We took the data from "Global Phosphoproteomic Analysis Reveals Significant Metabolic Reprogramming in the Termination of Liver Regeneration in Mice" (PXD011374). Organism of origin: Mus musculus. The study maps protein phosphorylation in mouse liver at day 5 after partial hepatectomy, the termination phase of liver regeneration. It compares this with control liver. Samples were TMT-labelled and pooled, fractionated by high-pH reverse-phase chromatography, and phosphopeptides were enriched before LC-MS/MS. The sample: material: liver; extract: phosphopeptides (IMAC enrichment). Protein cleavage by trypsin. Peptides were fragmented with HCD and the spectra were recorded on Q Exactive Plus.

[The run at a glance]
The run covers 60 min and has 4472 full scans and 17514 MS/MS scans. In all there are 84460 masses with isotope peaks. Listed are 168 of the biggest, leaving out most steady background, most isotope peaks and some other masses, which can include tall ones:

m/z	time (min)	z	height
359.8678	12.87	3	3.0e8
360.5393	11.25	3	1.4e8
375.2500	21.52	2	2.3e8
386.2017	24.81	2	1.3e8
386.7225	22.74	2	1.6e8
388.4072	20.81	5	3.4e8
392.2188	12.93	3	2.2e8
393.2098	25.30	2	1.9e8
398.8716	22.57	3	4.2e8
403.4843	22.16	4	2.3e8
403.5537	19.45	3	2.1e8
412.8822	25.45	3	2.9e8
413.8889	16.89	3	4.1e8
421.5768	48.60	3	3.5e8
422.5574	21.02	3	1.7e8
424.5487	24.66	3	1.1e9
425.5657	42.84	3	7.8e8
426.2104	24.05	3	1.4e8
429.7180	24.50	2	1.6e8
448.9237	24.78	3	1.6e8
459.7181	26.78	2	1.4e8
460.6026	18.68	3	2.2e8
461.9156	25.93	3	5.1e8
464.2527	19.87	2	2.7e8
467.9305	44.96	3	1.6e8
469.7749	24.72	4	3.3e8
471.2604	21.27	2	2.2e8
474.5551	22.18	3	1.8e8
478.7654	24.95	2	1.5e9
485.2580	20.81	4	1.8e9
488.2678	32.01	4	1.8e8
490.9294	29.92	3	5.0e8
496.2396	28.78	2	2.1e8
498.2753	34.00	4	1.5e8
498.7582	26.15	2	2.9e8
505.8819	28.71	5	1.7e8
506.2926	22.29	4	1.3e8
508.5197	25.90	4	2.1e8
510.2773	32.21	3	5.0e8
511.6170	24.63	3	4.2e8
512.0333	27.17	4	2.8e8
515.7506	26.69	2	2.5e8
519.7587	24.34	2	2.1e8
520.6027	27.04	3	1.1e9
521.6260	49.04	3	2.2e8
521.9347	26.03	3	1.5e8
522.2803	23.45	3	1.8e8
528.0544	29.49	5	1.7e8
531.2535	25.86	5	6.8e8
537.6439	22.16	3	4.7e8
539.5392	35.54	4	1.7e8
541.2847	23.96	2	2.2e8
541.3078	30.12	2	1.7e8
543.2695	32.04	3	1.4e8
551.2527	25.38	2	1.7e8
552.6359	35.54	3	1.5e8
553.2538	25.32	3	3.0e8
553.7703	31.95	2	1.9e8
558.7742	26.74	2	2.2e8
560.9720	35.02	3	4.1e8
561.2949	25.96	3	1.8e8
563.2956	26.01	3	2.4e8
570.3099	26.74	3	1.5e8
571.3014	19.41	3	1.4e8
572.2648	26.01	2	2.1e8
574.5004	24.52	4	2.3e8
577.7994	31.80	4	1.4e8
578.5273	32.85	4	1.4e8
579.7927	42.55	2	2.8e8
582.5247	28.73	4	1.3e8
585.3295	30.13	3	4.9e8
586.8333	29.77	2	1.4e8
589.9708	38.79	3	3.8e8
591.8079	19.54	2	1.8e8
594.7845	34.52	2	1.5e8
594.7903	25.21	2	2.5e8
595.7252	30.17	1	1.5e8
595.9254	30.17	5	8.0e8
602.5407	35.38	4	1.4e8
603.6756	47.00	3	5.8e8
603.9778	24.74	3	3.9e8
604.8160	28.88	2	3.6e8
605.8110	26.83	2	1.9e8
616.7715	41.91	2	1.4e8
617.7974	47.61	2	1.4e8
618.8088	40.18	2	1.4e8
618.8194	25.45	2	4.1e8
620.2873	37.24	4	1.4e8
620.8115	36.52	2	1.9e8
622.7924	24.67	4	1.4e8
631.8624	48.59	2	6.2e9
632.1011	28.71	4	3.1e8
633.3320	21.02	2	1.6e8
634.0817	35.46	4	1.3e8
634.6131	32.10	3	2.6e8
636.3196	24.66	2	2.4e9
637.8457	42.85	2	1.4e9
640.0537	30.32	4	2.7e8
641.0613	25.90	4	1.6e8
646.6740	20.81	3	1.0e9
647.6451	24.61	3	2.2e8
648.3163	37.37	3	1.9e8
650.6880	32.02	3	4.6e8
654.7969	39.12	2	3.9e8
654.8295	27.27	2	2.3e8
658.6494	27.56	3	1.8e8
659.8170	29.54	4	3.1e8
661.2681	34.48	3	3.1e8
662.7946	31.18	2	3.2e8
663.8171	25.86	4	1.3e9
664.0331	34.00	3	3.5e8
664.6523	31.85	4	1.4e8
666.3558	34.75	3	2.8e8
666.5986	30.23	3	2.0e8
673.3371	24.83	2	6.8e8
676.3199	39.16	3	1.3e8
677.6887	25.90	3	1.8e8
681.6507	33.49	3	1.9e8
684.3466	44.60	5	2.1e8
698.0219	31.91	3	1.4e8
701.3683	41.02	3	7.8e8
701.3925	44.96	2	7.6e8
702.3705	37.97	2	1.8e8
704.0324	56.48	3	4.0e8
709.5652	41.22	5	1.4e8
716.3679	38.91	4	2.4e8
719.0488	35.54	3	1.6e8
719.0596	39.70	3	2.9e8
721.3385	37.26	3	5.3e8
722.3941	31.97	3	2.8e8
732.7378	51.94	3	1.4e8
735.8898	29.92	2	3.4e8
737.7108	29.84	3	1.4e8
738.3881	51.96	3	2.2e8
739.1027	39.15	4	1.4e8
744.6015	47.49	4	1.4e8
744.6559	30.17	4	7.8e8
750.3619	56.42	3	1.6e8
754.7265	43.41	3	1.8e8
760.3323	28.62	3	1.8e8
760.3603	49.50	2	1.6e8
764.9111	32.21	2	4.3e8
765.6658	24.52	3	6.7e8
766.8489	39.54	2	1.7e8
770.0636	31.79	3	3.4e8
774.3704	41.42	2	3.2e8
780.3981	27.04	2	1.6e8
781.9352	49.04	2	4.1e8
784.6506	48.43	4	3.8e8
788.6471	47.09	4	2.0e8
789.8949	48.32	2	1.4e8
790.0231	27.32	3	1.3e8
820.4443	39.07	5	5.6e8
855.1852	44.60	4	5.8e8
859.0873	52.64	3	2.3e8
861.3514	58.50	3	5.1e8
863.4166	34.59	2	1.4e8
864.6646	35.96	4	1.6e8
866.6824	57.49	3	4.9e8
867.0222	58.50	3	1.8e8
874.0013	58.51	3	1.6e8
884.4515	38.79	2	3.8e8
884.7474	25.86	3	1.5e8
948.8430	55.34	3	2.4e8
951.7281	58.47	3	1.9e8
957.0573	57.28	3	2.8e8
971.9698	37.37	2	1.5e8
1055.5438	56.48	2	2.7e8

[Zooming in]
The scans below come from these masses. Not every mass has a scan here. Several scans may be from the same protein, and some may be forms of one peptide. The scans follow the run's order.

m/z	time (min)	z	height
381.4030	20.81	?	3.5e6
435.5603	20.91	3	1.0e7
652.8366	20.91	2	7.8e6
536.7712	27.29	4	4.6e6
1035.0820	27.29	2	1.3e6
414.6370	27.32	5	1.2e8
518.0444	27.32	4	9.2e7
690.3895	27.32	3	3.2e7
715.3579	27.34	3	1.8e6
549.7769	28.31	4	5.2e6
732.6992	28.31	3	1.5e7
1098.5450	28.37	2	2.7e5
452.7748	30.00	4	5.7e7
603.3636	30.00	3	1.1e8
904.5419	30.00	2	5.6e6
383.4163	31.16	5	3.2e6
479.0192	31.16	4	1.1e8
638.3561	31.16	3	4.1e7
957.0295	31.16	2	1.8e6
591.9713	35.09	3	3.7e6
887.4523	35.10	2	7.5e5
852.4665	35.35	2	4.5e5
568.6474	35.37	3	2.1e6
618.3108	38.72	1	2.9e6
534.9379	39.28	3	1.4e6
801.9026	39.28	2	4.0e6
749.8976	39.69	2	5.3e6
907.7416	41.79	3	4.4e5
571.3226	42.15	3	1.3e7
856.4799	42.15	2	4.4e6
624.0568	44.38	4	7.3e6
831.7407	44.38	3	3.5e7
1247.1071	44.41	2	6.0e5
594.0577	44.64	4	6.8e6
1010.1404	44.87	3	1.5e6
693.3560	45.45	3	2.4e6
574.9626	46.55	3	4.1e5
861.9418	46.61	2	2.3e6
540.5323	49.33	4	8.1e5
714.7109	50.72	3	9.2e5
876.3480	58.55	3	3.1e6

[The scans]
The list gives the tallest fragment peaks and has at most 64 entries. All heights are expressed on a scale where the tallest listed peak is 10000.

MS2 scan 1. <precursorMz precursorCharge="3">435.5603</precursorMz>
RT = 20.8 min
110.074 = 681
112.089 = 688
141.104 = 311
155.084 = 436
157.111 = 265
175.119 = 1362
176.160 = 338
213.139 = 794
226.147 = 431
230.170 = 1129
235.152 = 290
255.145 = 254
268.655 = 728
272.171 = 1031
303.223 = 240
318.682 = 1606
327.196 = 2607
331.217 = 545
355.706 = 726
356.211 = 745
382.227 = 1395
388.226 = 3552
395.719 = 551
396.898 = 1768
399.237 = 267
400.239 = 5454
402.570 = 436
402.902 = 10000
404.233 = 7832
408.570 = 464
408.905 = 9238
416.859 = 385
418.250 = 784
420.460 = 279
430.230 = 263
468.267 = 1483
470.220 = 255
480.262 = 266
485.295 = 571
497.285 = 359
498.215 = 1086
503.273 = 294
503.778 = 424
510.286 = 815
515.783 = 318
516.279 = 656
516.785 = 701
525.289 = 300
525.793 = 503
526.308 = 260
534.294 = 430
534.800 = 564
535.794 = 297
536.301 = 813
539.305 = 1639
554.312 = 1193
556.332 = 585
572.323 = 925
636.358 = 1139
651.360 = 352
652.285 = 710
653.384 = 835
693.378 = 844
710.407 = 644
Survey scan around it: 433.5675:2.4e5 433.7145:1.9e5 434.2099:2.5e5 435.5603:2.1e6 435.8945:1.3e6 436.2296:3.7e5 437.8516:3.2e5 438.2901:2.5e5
Suggested sequence: (tmt)-TS(ph)PGPAGRPR, probability 0.98
Peaks accounted for:
175.119  y1
230.170  tag ion
255.145  y2-17
272.171  y2
303.223  a1
318.682  y6-17(2+)
327.196  y6(2+)
331.217  b1
355.706  y7(2+)
395.719  y8-17(2+)
400.239  b2-98
402.902  p-98(3+)
404.233  y8(2+)
468.267  y4-17
470.220  a2
485.295  y4
498.215  b2
539.305  y5-17
554.312  b4-98
556.332  y5
636.358  y6-17
651.360  b5-98
652.285  b4
653.384  y6
693.378  y7-17
710.407  y7

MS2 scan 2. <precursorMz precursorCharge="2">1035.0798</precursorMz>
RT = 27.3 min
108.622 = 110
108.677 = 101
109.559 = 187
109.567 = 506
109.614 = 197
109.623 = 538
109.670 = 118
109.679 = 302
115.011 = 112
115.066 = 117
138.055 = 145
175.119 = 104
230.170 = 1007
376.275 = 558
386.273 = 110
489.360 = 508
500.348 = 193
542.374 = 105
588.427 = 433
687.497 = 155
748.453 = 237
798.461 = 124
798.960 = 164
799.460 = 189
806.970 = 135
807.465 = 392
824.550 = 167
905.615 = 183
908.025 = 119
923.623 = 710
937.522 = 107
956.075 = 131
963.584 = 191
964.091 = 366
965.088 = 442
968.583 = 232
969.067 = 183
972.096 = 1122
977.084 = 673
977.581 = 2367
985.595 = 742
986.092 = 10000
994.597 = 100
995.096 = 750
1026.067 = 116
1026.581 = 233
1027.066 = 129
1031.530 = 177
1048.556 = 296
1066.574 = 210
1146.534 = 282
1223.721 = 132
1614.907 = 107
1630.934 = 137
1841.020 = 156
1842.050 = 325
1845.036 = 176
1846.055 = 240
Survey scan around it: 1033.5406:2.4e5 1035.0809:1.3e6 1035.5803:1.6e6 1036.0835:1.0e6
Suggested sequence: (tmt)-RRHS(ph)GQDVHVVLK(tmt), probability 0.99
Peaks accounted for:
230.170  tag ion
376.275  y1
386.273  b1
489.360  y2
542.374  b2
588.427  y3
687.497  y4
748.453  b4-98
798.461  b12-98(2+)
798.960  b12-98(2+) isotope
799.460  b12-98(2+) 2nd isotope
824.550  y5
923.623  y6
986.092  p-98(2+)
1026.067  p-18(2+)
1048.556  b7-98
1146.534  b7
1223.721  y9

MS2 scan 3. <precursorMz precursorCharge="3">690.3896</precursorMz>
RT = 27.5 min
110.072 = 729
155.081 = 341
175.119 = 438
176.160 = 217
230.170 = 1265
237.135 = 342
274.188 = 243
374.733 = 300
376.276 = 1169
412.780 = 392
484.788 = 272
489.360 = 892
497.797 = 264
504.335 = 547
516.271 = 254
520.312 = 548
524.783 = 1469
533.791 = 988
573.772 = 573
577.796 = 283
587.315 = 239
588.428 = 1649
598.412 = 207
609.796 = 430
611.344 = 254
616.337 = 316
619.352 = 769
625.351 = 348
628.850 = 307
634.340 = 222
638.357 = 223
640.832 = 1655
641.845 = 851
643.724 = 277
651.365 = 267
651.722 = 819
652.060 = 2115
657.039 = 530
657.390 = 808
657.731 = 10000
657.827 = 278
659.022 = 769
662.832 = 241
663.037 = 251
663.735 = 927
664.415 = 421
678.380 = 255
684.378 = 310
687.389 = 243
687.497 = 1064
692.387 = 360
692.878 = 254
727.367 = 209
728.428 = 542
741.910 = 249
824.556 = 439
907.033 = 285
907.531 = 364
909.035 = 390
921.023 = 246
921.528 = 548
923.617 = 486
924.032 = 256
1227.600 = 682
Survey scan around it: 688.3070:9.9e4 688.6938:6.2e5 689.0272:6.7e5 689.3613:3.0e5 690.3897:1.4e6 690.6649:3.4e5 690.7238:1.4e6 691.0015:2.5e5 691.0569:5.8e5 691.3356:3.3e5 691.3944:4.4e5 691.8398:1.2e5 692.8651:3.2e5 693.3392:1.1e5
Same neutral mass as scan 2, at another charge and at about the same time. Shared peaks include scan 2's y1, y2, y3, y4, y5 and y6.
Suggested sequence: (tmt)-RRHS(ph)GQDVHVVLK(tmt), probability 0.99
Peaks accounted for:
110.072  H immonium
230.170  tag ion
237.135  int(VH)
374.733  b4-98(2+)
376.276  y1
412.780  y5(2+)
489.360  y2
524.783  b7-98(2+)
573.772  b7(2+)
588.428  y3
657.731  p-98(3+)
687.497  y4
692.387  b10-98(2+)
741.910  b11-98(2+)
824.556  y5
923.617  y6
1227.600  b8-18

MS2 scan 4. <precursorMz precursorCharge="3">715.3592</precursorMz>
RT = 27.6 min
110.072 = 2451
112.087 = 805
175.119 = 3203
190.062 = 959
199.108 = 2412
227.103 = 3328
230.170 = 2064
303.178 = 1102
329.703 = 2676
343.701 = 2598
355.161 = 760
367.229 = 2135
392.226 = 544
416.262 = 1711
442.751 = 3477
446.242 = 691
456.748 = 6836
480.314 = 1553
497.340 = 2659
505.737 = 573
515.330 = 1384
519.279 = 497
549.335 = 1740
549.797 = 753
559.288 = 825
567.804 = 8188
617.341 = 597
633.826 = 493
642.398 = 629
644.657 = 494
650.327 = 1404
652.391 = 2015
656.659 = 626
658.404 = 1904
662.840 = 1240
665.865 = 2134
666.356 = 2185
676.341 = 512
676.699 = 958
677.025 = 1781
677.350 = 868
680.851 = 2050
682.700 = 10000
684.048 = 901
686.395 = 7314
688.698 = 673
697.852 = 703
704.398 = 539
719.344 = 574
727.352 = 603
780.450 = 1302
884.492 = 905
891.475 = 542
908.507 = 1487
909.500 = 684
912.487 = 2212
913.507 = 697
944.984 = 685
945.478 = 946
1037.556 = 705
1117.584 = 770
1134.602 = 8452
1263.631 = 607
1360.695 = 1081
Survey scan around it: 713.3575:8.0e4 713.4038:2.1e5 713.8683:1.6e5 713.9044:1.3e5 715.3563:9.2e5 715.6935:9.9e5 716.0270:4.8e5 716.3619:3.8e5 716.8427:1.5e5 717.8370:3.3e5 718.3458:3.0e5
Suggested sequence: (tmt)-HLS(ph)HPEPEQQHVIQR, probability 0.99
Peaks accounted for:
110.072  H immonium
112.087  R-17 immonium
175.119  y1
199.108  int(PE-28)
227.103  int(PE)
230.170  tag ion
303.178  y2
343.701  b4-98(2+)
355.161  int(PEQ)
367.229  b1
392.226  b5-98(2+)
416.262  y3
446.242  y7-17(2+)
456.748  b6-98(2+)
480.314  b2
505.737  b6(2+)
515.330  y4
519.279  y8(2+)
549.335  b3-98
559.288  y9-17(2+)
567.804  y9(2+)
633.826  b9-98(2+)
652.391  y5
680.851  y11(2+)
682.700  p-98(3+)
686.395  b4-98
697.852  b10-98(2+)
719.344  int(PEQQHV)
780.450  y6
891.475  y7-17
908.507  y7
912.487  b6-98
1037.556  y8
1117.584  y9-17
1134.602  y9
1360.695  y11

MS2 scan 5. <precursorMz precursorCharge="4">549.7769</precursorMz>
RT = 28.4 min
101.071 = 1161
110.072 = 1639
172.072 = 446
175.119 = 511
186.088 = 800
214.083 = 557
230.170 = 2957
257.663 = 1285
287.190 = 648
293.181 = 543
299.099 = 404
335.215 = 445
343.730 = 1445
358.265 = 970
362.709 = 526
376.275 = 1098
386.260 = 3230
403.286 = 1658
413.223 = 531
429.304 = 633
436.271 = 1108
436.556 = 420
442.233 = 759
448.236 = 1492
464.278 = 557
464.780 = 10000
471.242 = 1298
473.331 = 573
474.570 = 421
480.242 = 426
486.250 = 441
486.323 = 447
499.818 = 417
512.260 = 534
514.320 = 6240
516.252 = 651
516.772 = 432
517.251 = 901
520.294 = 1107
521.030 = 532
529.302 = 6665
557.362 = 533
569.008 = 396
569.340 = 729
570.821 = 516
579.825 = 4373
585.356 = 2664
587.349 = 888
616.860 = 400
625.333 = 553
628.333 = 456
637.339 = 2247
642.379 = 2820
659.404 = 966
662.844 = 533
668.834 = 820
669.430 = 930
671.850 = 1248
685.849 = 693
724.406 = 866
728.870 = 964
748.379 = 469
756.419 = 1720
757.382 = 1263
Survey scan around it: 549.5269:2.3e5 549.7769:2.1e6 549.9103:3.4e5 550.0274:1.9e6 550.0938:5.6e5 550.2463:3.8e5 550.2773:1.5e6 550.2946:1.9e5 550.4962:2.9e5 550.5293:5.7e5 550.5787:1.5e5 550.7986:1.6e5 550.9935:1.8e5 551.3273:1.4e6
Suggested sequence: (tmt)-GVQAGNS(ph)DTEGGQPGRK(tmt), probability 0.85 or (tmt)-GVQAGNSDT(ph)EGGQPGRK(tmt), probability 0.10
The doubt is over which residue is modified.
Fragments explained for the first candidate:
101.071  Q immonium
172.072  int(GN)
186.088  int(GQ)
230.170  tag ion
287.190  b1
335.215  y4-17(2+)
343.730  y4(2+)
358.265  a2
376.275  y1
386.260  b2
436.271  y6(2+)
464.780  y7(2+)
486.323  a3
514.320  b3
520.294  y8-18(2+)
529.302  y8(2+)
557.362  a4
570.821  y9-18(2+)
579.825  y9(2+)
585.356  b4
628.333  y10-18(2+)
637.339  y10(2+)
642.379  b5
669.430  y4-17
671.850  y11-98(2+)
728.870  y12-98(2+)
756.419  b6
757.382  y13-98(2+)

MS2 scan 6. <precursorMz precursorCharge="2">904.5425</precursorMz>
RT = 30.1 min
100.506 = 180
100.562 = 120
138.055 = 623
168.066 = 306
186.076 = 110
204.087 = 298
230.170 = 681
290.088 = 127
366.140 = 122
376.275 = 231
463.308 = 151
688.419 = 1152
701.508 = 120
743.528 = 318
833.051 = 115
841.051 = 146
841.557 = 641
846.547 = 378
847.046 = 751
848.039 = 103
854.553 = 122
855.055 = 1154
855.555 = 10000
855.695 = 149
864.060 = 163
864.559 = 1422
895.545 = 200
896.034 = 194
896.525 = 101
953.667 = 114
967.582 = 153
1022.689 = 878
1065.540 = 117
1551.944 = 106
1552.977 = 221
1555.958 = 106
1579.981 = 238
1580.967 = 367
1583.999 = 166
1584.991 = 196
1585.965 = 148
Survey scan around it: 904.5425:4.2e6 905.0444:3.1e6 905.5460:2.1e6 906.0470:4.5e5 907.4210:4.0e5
Suggested sequence: (tmt)-K(tmt)RPLS(ph)PQSK(tmt), probability 0.99
Peaks accounted for:
230.170  tag ion
376.275  y1
463.308  y2
688.419  y4
743.528  b2
855.555  p-98(2+)
895.545  p-18(2+)
896.034  p-17(2+)
953.667  b4
967.582  y7-98
1022.689  b5-98

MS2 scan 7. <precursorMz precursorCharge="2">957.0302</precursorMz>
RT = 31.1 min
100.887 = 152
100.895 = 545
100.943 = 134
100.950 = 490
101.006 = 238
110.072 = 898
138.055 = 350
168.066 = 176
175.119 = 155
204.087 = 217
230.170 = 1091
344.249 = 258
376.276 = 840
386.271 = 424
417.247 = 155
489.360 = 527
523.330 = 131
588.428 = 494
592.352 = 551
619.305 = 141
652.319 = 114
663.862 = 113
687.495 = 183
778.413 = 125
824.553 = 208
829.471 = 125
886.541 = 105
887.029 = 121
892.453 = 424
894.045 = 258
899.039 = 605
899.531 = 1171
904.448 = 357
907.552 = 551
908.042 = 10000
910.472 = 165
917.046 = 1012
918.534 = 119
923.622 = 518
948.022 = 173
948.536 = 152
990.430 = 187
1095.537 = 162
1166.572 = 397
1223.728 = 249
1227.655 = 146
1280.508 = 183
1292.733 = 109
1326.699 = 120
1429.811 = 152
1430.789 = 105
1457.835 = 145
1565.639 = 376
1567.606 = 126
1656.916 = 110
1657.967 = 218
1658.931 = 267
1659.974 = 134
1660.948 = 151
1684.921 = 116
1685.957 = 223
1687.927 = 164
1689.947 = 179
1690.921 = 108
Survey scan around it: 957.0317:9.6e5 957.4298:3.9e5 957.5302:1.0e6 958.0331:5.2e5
Against scan 2, this peptide measures about 156.10 Da lighter. Shared peaks include scan 2's b1, y1, y2, y3, y4, y5, y6 and y9. Shifted by that mass: that scan's b7 to 990.430 (b6 here).
Suggested sequence: (tmt)-RHS(ph)GQDVHVVLK(tmt), probability 0.99
Peaks accounted for:
110.072  H immonium
230.170  tag ion
376.276  y1
386.271  b1
489.360  y2
523.330  b2
588.428  y3
592.352  b3-98
663.862  b10-98(2+)
687.495  y4
824.553  y5
892.453  b6-98
908.042  p-98(2+)
923.622  y6
948.022  p-18(2+)
990.430  b6
1223.728  y9
1227.655  b9-98
1429.811  y11-98

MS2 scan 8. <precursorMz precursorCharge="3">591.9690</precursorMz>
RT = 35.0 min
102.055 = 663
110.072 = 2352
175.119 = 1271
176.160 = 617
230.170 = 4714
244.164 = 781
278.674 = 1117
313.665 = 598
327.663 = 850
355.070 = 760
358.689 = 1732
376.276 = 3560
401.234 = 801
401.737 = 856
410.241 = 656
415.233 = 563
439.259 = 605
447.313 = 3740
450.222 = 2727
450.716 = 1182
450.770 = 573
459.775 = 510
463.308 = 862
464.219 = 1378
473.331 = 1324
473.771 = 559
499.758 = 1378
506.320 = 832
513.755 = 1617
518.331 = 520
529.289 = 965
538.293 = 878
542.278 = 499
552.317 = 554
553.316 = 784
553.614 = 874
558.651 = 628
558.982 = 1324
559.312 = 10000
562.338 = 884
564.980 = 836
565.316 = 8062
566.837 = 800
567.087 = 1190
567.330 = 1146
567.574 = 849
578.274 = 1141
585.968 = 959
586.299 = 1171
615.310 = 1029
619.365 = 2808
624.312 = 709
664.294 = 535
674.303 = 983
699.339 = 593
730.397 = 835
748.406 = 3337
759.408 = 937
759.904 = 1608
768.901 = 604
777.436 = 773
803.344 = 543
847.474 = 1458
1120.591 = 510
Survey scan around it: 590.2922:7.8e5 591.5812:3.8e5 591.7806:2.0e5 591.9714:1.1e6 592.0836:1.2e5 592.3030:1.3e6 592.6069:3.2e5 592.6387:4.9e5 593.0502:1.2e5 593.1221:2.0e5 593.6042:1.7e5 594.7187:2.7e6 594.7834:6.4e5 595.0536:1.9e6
Suggested sequence: (tmt)-TRS(ph)C(cam)LVEGDAK(tmt), probability 0.85 or (tmt)-T(ph)RSC(cam)LVEGDAK(tmt), probability 0.10
The doubt is over which residue is modified.
Fragments explained for the first candidate:
102.055  E immonium
230.170  tag ion
244.164  b2(2+)
278.674  b3-98(2+)
327.663  b3(2+)
358.689  b4-98(2+)
376.276  y1
415.233  b5-98(2+)
447.313  y2
464.219  b5(2+)
513.755  b6(2+)
529.289  b7-98(2+)
559.312  p-98(3+)
562.338  y3
578.274  b7(2+)
585.968  p-18(3+)
586.299  p-17(3+)
615.310  b9-98(2+)
619.365  y4
664.294  b9(2+)
730.397  y5-18
748.406  y5
847.474  y6
1120.591  y8

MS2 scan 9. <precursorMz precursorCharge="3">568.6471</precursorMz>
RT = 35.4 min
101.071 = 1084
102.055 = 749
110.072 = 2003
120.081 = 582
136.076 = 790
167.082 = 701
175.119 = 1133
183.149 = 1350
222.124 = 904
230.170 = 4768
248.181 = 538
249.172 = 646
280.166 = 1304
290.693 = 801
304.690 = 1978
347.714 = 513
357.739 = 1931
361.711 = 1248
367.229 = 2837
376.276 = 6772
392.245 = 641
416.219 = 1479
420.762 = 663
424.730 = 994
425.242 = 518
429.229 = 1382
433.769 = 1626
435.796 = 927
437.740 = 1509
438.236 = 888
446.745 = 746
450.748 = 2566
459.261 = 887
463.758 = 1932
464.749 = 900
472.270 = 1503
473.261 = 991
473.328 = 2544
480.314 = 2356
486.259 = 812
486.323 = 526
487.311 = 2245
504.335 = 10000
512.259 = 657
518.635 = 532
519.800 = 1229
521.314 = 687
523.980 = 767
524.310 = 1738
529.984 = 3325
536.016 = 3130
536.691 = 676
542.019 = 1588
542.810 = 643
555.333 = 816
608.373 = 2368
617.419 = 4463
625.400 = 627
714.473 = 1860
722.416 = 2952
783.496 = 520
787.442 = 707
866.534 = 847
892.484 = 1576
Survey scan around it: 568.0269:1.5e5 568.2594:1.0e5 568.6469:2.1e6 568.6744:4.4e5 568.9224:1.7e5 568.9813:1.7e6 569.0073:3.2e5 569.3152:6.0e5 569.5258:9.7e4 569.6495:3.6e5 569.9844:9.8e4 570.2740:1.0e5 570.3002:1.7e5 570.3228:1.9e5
Suggested sequence: (tmt)-HLQNTS(ph)PLQK(tmt), probability 0.95
Peaks accounted for:
101.071  Q immonium
110.072  H immonium
230.170  tag ion
304.690  b3(2+)
357.739  y4(2+)
361.711  b4(2+)
367.229  b1
376.276  y1
446.745  b6-98(2+)
480.314  b2
486.323  y2-18
487.311  y2-17
504.335  y2
608.373  b3
617.419  y3
714.473  y4
722.416  b4
783.496  y5-98
892.484  b6-98

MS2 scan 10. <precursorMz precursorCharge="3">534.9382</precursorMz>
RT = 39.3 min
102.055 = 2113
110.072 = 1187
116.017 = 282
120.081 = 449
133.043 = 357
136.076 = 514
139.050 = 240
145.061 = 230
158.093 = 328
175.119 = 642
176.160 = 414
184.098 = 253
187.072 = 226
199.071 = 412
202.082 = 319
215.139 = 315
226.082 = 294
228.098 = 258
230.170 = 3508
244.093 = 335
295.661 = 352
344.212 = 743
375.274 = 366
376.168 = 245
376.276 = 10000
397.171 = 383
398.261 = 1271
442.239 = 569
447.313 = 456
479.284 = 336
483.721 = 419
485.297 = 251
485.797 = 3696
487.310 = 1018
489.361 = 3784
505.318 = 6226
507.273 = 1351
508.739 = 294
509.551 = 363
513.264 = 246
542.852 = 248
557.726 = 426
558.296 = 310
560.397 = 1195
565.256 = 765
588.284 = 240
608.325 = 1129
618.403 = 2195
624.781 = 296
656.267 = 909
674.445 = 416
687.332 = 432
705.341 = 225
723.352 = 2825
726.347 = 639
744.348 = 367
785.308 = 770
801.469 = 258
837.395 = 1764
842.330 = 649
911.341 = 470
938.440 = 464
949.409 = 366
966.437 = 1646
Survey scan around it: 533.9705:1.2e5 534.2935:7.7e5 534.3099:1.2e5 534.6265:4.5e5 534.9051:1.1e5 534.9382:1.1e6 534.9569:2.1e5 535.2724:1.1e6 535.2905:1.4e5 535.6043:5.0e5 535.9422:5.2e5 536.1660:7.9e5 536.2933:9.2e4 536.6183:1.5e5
Suggested sequence: (tmt)-S(ph)VC(cam)EGSNALK(tmt), probability 0.99
Peaks accounted for:
102.055  E immonium
133.043  C(cam) immonium
230.170  tag ion
376.276  y1
397.171  b1
398.261  b2-98
489.361  y2
558.296  b3-98
560.397  y3
656.267  b3
674.445  y4
687.332  b4-98
744.348  b5-98
785.308  b4
801.469  y6-17
842.330  b5

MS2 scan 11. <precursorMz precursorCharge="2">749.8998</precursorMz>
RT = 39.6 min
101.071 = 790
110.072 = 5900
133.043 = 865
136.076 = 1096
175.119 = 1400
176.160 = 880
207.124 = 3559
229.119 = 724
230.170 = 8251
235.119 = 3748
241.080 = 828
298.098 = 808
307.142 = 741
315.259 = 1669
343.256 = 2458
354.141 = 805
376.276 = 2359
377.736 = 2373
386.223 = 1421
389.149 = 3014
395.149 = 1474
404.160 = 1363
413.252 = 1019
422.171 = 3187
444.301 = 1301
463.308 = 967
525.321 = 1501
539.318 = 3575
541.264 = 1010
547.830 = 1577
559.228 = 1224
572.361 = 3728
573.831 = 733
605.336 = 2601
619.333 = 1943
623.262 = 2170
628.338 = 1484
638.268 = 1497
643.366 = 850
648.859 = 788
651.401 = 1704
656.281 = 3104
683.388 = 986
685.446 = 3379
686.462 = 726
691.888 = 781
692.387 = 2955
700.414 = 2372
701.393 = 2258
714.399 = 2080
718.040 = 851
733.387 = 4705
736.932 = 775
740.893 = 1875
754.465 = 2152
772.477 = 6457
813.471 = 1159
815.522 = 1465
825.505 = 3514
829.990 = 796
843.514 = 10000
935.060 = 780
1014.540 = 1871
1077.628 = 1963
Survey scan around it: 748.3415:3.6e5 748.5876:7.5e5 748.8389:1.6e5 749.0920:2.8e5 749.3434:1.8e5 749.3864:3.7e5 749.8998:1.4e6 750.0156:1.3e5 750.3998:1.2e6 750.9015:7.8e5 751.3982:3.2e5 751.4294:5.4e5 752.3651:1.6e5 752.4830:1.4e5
Suggested sequence: unassigned

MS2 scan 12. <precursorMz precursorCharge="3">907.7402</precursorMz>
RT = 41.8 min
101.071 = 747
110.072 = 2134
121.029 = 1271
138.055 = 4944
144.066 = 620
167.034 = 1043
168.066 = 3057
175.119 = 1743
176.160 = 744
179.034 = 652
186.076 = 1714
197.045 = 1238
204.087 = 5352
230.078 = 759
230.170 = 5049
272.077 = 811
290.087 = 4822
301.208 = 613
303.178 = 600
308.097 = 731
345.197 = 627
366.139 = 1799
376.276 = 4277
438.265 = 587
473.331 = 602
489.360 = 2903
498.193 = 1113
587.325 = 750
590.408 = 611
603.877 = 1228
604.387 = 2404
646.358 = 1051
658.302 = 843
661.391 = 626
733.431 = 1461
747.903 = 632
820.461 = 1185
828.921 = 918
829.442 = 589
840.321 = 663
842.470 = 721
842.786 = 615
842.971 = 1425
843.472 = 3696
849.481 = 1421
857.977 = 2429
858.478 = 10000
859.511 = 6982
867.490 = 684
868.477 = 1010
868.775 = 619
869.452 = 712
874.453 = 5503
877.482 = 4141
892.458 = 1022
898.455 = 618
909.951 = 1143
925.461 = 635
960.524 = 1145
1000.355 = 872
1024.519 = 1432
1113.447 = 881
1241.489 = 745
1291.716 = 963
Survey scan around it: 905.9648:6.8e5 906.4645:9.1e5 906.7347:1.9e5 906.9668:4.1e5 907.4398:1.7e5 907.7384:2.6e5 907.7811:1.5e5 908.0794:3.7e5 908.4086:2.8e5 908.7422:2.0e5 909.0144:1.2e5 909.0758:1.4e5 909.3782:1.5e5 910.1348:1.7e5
Suggested sequence: DGTSHPNMC(cam)LQNDNLM(ox)GSEDLK(tmt), probability 0.99
Peaks accounted for:
101.071  Q immonium
110.072  H immonium
230.170  tag ion
376.276  y1
489.360  y2
498.193  b5
604.387  y3
733.431  y4
820.461  y5
877.482  y6
960.524  y7-64
1000.355  b9
1024.519  y7
1113.447  b10

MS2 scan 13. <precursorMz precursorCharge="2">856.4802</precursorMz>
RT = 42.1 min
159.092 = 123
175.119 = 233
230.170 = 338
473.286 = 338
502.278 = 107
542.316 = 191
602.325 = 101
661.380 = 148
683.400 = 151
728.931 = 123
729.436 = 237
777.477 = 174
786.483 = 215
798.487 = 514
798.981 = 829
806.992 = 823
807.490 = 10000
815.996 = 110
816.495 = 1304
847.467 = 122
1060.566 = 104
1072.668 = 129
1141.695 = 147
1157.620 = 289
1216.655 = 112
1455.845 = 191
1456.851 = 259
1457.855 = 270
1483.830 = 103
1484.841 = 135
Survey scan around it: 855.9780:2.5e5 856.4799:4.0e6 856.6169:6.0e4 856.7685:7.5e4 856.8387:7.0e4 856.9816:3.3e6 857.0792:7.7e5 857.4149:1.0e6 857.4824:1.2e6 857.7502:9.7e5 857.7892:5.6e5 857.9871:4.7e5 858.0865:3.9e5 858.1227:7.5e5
Suggested sequence: (tmt)-GSVS(ph)LK(tmt)ELNAR, probability 0.40 or (tmt)-GS(ph)VSLK(tmt)ELNAR, probability 0.35 or anything else, probability 0.25
The doubt is over which residue is modified.
Fragments explained for the first candidate:
175.119  y1
230.170  tag ion
473.286  b3
542.316  b4-98
602.325  y5
807.490  p-98(2+)
847.467  p-18(2+)
1072.668  y7
1141.695  b7-98

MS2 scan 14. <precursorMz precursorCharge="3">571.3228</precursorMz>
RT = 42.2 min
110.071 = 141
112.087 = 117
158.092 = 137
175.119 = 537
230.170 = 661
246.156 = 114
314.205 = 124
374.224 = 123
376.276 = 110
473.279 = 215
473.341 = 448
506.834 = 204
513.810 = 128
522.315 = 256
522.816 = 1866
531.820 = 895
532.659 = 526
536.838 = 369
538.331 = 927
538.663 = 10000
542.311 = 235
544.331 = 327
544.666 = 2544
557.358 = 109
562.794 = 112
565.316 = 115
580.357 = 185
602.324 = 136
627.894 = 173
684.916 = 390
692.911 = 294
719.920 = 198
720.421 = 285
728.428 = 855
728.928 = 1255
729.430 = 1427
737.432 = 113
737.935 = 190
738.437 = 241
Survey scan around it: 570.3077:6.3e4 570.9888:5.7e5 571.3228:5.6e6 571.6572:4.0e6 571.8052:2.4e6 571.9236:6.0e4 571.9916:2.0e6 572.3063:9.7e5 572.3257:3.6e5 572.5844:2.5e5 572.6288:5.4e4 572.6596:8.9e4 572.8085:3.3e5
Suggested sequence: (tmt)-GSVS(ph)LK(tmt)ELNAR, probability 0.90 or (tmt)-GS(ph)VSLK(tmt)ELNAR, probability 0.05
The doubt is over which residue is modified.
Fragments explained for the first candidate:
112.087  R-17 immonium
158.092  y1-17
175.119  y1
230.170  tag ion
246.156  y2
374.224  b2
473.279  y4
506.834  b6-98(2+)
536.838  y7(2+)
538.663  p-98(3+)
542.311  b4-98
565.316  p-18(3+)
602.324  y5
627.894  b8-98(2+)
684.916  b9-98(2+)

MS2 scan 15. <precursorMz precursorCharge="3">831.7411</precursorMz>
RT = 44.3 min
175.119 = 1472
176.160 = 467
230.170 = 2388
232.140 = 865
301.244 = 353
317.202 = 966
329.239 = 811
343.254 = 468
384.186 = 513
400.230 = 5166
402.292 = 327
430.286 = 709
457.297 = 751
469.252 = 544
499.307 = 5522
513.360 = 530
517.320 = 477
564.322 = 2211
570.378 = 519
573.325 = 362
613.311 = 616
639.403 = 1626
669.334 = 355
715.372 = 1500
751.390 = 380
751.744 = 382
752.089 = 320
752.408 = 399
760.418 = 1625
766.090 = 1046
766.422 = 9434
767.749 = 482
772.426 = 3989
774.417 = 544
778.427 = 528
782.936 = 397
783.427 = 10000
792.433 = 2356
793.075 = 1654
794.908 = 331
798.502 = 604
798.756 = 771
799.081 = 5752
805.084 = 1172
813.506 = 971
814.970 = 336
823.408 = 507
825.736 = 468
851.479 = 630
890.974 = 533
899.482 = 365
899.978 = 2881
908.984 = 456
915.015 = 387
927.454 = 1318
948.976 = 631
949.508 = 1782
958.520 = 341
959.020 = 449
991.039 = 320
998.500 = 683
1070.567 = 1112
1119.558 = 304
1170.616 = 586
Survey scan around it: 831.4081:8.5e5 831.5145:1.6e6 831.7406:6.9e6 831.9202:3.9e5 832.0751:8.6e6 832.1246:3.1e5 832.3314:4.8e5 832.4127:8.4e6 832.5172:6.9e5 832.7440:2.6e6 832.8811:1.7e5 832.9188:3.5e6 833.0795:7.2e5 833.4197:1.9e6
Suggested sequence: (tmt)-SLS(ph)PLSGTTDTK(tmt)AES(ph)PAGR, probability 0.98
Peaks accounted for:
175.119  y1
230.170  tag ion
232.140  y2
317.202  b1
400.230  y4
402.292  a2
430.286  b2
469.252  y5-98
499.307  b3-98
564.322  y9-98(2+)
613.311  y9(2+)
669.334  y7-98
751.390  y13-98(2+)
794.908  y14-98(2+)
799.081  p-98(3+)
814.970  b12-98(2+)
825.736  p-18(3+)
899.978  y16-98(2+)
915.015  b14-98(2+)
998.500  b15-98(2+)
1170.616  b10-98

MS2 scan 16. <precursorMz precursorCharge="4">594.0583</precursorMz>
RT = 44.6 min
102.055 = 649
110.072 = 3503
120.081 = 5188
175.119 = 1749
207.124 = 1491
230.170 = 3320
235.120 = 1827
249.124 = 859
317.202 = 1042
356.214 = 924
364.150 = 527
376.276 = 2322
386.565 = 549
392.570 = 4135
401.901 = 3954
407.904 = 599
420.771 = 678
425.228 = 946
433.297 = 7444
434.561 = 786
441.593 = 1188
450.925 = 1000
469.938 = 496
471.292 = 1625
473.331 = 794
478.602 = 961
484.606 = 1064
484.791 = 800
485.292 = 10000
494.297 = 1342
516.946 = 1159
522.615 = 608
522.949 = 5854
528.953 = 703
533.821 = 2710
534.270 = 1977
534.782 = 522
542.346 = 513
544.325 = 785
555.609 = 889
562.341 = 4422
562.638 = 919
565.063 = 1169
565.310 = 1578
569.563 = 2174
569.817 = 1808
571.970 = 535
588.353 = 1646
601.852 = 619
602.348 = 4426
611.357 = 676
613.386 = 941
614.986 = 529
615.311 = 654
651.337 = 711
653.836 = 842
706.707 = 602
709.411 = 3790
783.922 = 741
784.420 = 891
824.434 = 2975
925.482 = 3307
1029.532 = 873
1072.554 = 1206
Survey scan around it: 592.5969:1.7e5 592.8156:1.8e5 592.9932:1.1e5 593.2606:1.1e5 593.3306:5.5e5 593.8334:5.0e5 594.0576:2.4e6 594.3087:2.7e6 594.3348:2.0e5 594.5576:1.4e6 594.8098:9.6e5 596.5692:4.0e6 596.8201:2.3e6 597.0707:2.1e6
Suggested sequence: (tmt)-SPS(ph)K(tmt)EPHFTDFEGK(tmt), probability 0.60 or (tmt)-S(ph)PSK(tmt)EPHFTDFEGK(tmt), probability 0.35
The doubt is over which residue is modified.
Fragments explained for the first candidate:
102.055  E immonium
110.072  H immonium
120.081  F immonium
207.124  int(PH-28)
230.170  tag ion
235.120  int(PH)
249.124  int(FT)
317.202  b1
364.150  int(FTD)
376.276  y1
420.771  b4-98(2+)
433.297  y2
434.561  b7(3+)
485.292  b5-98(2+)
533.821  b6-98(2+)
544.325  y3-18
555.609  b10(3+)
562.341  y3
569.563  p-98(4+)
569.817  p-98(4+) isotope
602.348  b7-98(2+)
651.337  b7(2+)
653.836  y9(2+)
709.411  y4
783.922  b10-98(2+)
784.420  b10-98(2+) isotope
824.434  y5
925.482  y6
1072.554  y7

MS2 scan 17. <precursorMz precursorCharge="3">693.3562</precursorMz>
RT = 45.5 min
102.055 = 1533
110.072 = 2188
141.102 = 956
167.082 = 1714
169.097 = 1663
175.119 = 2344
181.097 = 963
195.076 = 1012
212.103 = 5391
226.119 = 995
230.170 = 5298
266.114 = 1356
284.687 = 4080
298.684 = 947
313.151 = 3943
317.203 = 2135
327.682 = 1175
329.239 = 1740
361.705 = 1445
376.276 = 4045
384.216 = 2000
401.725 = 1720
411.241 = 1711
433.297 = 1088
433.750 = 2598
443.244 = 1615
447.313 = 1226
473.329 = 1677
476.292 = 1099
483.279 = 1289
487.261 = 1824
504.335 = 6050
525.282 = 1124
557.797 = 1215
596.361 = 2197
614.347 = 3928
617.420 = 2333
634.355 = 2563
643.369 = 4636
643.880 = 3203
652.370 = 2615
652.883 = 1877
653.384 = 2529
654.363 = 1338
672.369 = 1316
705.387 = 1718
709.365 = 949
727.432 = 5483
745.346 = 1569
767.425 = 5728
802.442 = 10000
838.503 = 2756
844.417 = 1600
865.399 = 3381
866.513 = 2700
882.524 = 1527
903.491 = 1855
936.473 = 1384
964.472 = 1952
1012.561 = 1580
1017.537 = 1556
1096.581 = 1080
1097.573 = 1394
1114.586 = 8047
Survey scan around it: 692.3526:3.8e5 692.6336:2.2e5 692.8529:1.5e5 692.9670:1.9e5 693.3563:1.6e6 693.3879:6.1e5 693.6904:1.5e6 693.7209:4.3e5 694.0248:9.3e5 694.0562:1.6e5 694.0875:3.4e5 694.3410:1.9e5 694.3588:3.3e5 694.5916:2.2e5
Suggested sequence: (tmt)-SPS(ph)LGNVPNTPASTISAR, probability 0.90 or (tmt)-S(ph)PSLGNVPNTPASTISAR, probability 0.10
The doubt is over which residue is modified.
Fragments explained for the first candidate:
175.119  y1
230.170  tag ion
313.151  int(PNT)
317.203  b1
401.725  y8(2+)
443.244  y9-18(2+)
483.279  b3-98
557.797  y11(2+)
596.361  b4-98
634.355  y6
653.384  b5-98
705.387  y7
767.425  b6-98
802.442  y8
865.399  b6
903.491  y9
936.473  a7
964.472  b7
1017.537  y10
1096.581  y11-18
1114.586  y11

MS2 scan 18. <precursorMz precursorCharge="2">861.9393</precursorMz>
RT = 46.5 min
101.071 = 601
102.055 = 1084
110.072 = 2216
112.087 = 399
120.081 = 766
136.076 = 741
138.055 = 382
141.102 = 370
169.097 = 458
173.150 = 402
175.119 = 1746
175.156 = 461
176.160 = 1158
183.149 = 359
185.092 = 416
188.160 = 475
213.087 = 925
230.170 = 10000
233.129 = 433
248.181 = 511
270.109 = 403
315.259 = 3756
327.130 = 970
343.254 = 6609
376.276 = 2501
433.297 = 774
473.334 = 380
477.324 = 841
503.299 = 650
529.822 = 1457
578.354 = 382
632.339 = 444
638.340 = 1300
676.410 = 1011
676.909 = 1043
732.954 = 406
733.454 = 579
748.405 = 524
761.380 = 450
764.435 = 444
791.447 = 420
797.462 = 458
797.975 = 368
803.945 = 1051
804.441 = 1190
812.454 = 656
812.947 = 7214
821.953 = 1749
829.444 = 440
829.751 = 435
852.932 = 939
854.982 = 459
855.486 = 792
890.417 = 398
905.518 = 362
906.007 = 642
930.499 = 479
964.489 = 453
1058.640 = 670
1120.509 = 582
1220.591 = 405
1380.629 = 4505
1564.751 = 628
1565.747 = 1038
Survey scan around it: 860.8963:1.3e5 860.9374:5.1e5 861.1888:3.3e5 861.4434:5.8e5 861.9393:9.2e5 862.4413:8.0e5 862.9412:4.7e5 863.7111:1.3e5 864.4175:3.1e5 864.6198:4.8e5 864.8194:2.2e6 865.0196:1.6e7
Suggested sequence: (tmt)-LPYTEEEEQLSR, probability 0.99
Peaks accounted for:
101.071  Q immonium
102.055  E immonium
112.087  R-17 immonium
136.076  Y immonium
175.119  y1
230.170  tag ion
315.259  a1
343.254  b1
503.299  y4
632.339  y5
761.380  y6
852.932  p-18(2+)
890.417  y7
1120.509  y9
1220.591  b8
1380.629  y11

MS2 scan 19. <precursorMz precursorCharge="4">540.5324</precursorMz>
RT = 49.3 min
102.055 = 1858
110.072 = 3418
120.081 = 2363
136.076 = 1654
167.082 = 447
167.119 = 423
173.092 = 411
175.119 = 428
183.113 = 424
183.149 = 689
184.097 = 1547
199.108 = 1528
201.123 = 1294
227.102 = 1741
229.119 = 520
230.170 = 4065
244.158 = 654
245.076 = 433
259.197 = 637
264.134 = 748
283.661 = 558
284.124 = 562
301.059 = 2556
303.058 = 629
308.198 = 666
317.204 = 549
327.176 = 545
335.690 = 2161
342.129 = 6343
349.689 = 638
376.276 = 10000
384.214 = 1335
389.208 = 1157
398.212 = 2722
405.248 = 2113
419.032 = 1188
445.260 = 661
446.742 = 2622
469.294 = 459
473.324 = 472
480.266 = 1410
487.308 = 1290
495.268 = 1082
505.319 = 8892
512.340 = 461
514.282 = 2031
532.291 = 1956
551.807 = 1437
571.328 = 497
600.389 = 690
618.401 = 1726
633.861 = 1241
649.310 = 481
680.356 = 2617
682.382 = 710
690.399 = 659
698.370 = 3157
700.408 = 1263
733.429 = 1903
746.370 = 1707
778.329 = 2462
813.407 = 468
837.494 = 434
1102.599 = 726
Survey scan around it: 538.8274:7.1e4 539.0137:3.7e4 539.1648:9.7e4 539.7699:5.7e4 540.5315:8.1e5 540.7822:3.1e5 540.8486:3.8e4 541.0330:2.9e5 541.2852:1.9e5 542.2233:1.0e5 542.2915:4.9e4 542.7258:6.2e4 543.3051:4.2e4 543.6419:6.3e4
Suggested sequence: (tmt)-SQSPS(ph)PPPLPEDLEK(tmt), probability 0.65 or (tmt)-SQS(ph)PSPPPLPEDLEK(tmt), probability 0.35
The doubt is over which residue is modified.
Fragments explained for the first candidate:
102.055  E immonium
230.170  tag ion
244.158  y2-18(2+)
308.198  int(PPL)
317.204  b1
342.129  int(PED)
376.276  y1
405.248  int(PPPL)
445.260  b2
480.266  y6(2+)
487.308  y2-18
505.319  y2
514.282  b3-18
532.291  b3
600.389  y3-18
618.401  y3
633.861  y9(2+)
682.382  y10(2+)
698.370  b5-98
733.429  y4
778.329  b5-18
1102.599  b9-98

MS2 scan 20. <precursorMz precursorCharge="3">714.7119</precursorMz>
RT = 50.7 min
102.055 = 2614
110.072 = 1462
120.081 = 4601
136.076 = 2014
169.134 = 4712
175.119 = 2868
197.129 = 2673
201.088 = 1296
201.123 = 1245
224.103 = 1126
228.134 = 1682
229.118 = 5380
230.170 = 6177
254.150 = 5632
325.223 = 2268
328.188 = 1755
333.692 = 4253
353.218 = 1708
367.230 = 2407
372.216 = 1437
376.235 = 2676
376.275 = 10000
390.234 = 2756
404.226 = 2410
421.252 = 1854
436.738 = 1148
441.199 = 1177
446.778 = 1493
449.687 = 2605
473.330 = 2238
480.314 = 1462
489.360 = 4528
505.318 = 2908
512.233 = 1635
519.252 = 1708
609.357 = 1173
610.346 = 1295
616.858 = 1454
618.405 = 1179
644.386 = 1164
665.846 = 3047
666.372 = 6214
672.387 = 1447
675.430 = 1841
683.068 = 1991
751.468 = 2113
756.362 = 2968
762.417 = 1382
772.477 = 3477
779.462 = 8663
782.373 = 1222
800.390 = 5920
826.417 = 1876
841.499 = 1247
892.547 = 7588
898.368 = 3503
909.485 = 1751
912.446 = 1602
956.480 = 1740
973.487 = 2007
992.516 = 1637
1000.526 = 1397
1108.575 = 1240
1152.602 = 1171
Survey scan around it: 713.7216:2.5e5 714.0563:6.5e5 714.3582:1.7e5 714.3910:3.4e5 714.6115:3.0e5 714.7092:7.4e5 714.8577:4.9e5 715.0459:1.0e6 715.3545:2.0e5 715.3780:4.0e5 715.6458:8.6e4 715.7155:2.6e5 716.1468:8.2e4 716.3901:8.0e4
Suggested sequence: (tmt)-HLEGLLPVGVPTT(ph)DTQR, probability 0.75 or (tmt)-HLEGLLPVGVPT(ph)TDTQR, probability 0.20
The doubt is over which residue is modified.
Fragments explained for the first candidate:
102.055  E immonium
110.072  H immonium
175.119  y1
230.170  tag ion
254.150  int(PVG)
333.692  b4(2+)
353.218  int(PVGV)
367.230  b1
390.234  b5(2+)
404.226  y3
446.778  b6(2+)
449.687  y7(2+)
480.314  b2
519.252  y4
609.357  b3
666.372  b4
751.468  a5
779.462  b5
800.390  y7-98
892.547  b6
898.368  y7
956.480  y9-98
1152.602  y11-98

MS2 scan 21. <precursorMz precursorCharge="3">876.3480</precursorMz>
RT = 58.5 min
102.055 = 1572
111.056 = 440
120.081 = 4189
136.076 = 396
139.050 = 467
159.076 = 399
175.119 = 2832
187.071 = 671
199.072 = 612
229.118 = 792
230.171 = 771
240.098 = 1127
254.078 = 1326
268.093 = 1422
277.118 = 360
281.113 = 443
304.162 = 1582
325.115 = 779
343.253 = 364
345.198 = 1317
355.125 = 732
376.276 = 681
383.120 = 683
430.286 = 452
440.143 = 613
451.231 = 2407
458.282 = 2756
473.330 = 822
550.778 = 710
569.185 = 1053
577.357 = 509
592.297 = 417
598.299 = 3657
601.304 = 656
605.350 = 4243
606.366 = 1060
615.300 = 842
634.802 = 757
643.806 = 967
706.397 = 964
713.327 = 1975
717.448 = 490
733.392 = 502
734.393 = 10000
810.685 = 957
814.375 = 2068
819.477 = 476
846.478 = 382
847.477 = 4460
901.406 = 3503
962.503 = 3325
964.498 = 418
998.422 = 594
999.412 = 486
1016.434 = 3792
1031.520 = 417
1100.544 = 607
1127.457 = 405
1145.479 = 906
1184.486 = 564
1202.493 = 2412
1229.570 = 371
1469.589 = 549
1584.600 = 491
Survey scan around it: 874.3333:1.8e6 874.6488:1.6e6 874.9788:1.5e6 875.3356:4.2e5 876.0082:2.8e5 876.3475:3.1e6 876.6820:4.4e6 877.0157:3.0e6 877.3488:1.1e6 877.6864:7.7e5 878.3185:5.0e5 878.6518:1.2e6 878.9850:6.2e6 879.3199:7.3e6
Suggested sequence: (tmt)-DLFELDS(ph)S(ph)EGEDSTDFFER, probability 0.99
Peaks accounted for:
102.055  E immonium
120.081  F immonium
159.076  int(EG-28)
175.119  y1
187.071  int(EG)
229.118  int(LD)
230.171  tag ion
277.118  int(FE)
304.162  y2
345.198  b1
430.286  a2
451.231  y3
458.282  b2
577.357  a3
598.299  y4
605.350  b3
706.397  a4
713.327  y5
734.393  b4
814.375  y6
819.477  a5
847.477  b5
901.406  y7
962.503  b6
998.422  y8-18
999.412  y8-17
1016.434  y8
1031.520  b7-98
1127.457  y9-18
1145.479  y9
1184.486  y10-18
1202.493  y10

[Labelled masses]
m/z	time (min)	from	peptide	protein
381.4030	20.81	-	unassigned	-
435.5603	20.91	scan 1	(tmt)-TS(ph)PGPAGRPR	Noc2l
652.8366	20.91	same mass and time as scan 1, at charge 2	(tmt)-TS(ph)PGPAGRPR	Noc2l
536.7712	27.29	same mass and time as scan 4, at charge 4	(tmt)-HLS(ph)HPEPEQQHVIQR	Acin1
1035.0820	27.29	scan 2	(tmt)-RRHS(ph)GQDVHVVLK(tmt)	Nsfl1c
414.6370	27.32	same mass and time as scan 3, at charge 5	(tmt)-RRHS(ph)GQDVHVVLK(tmt)	Nsfl1c
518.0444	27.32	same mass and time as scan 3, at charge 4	(tmt)-RRHS(ph)GQDVHVVLK(tmt)	Nsfl1c
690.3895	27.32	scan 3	(tmt)-RRHS(ph)GQDVHVVLK(tmt)	Nsfl1c
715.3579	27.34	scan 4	(tmt)-HLS(ph)HPEPEQQHVIQR	Acin1
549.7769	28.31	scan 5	(tmt)-GVQAGNS(ph)DTEGGQPGRK(tmt) (site uncertain)	Acin1
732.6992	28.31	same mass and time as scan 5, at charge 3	(tmt)-GVQAGNS(ph)DTEGGQPGRK(tmt) (site uncertain)	Acin1
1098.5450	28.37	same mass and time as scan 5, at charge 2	(tmt)-GVQAGNS(ph)DTEGGQPGRK(tmt) (site uncertain)	Acin1
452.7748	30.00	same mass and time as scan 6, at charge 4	(tmt)-K(tmt)RPLS(ph)PQSK(tmt)	Zc3h18
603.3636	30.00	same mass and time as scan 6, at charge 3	(tmt)-K(tmt)RPLS(ph)PQSK(tmt)	Zc3h18
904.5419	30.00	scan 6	(tmt)-K(tmt)RPLS(ph)PQSK(tmt)	Zc3h18
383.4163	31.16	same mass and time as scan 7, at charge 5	(tmt)-RHS(ph)GQDVHVVLK(tmt)	Nsfl1c
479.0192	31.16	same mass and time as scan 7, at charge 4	(tmt)-RHS(ph)GQDVHVVLK(tmt)	Nsfl1c
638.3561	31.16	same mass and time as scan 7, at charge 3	(tmt)-RHS(ph)GQDVHVVLK(tmt)	Nsfl1c
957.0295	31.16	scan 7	(tmt)-RHS(ph)GQDVHVVLK(tmt)	Nsfl1c
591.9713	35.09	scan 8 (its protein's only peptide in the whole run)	(tmt)-TRS(ph)C(cam)LVEGDAK(tmt) (site uncertain)	Ptpn12 (rests on one peptide)
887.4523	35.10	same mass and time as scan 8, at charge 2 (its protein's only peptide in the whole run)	(tmt)-TRS(ph)C(cam)LVEGDAK(tmt) (site uncertain)	Ptpn12 (rests on one peptide)
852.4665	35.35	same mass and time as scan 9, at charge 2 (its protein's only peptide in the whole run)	(tmt)-HLQNTS(ph)PLQK(tmt)	Tasor2 (rests on one peptide)
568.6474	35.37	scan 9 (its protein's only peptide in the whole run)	(tmt)-HLQNTS(ph)PLQK(tmt)	Tasor2 (rests on one peptide)
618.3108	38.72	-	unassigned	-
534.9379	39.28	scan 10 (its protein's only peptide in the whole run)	(tmt)-S(ph)VC(cam)EGSNALK(tmt)	Lifr (rests on one peptide)
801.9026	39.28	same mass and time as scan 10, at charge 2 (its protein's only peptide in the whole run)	(tmt)-S(ph)VC(cam)EGSNALK(tmt)	Lifr (rests on one peptide)
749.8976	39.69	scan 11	unassigned	-
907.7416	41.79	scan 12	DGTSHPNMC(cam)LQNDNLM(ox)GSEDLK(tmt)	Ces2e
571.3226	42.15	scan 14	(tmt)-GSVS(ph)LK(tmt)ELNAR (site uncertain)	Sar1b
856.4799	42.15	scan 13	(tmt)-GSVS(ph)LK(tmt)ELNAR (only a guess)	Sar1b, if the peptide is right
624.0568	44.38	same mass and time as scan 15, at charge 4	(tmt)-SLS(ph)PLSGTTDTK(tmt)AES(ph)PAGR	Acin1
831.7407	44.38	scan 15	(tmt)-SLS(ph)PLSGTTDTK(tmt)AES(ph)PAGR	Acin1
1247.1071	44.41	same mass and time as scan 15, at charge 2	(tmt)-SLS(ph)PLSGTTDTK(tmt)AES(ph)PAGR	Acin1
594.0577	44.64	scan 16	(tmt)-SPS(ph)K(tmt)EPHFTDFEGK(tmt) (site uncertain)	Slc38a3
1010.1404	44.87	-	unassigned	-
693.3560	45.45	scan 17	(tmt)-SPS(ph)LGNVPNTPASTISAR (site uncertain)	Cep170b
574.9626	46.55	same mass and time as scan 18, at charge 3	(tmt)-LPYTEEEEQLSR	Ces2e
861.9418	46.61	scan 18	(tmt)-LPYTEEEEQLSR	Ces2e
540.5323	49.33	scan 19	(tmt)-SQSPS(ph)PPPLPEDLEK(tmt) (site uncertain)	Acin1
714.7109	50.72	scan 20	(tmt)-HLEGLLPVGVPTT(ph)DTQR (site uncertain)	Slc38a3
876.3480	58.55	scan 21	(tmt)-DLFELDS(ph)S(ph)EGEDSTDFFER	Noc2l

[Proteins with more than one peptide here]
- Scans 1 and 21: 2 peptides of NOC2 like nucleolar associated transcriptional repressor (Noc2l, J3QK52). These scans cover residues 59-68 and 670-688 of its 750 residues.
- Scans 2, 3 and 7: 2 peptides of NSFL1 cofactor p47 (Nsfl1c, Q9CZ44). These scans cover residues 173-185 of its 370 residues.
- Scans 4, 5, 15 and 19: 4 peptides of Apoptotic chromatin condensation inducer in the nucleus (Acin1, Q9JIX8). These scans cover residues 387-401, 477-495, 708-722 and 832-848 of its 1338 residues.
- Scans 12 and 18: 2 peptides of Pyrethroid hydrolase Ces2e (Ces2e, Q8BK48). These scans cover residues 87-108 and 474-485 of its 559 residues.
- Scans 16 and 20: 2 peptides of Sodium-coupled neutral amino acid transporter 3 (Slc38a3, Q9DCP2). These scans cover residues 18-34 and 51-64 of its 505 residues.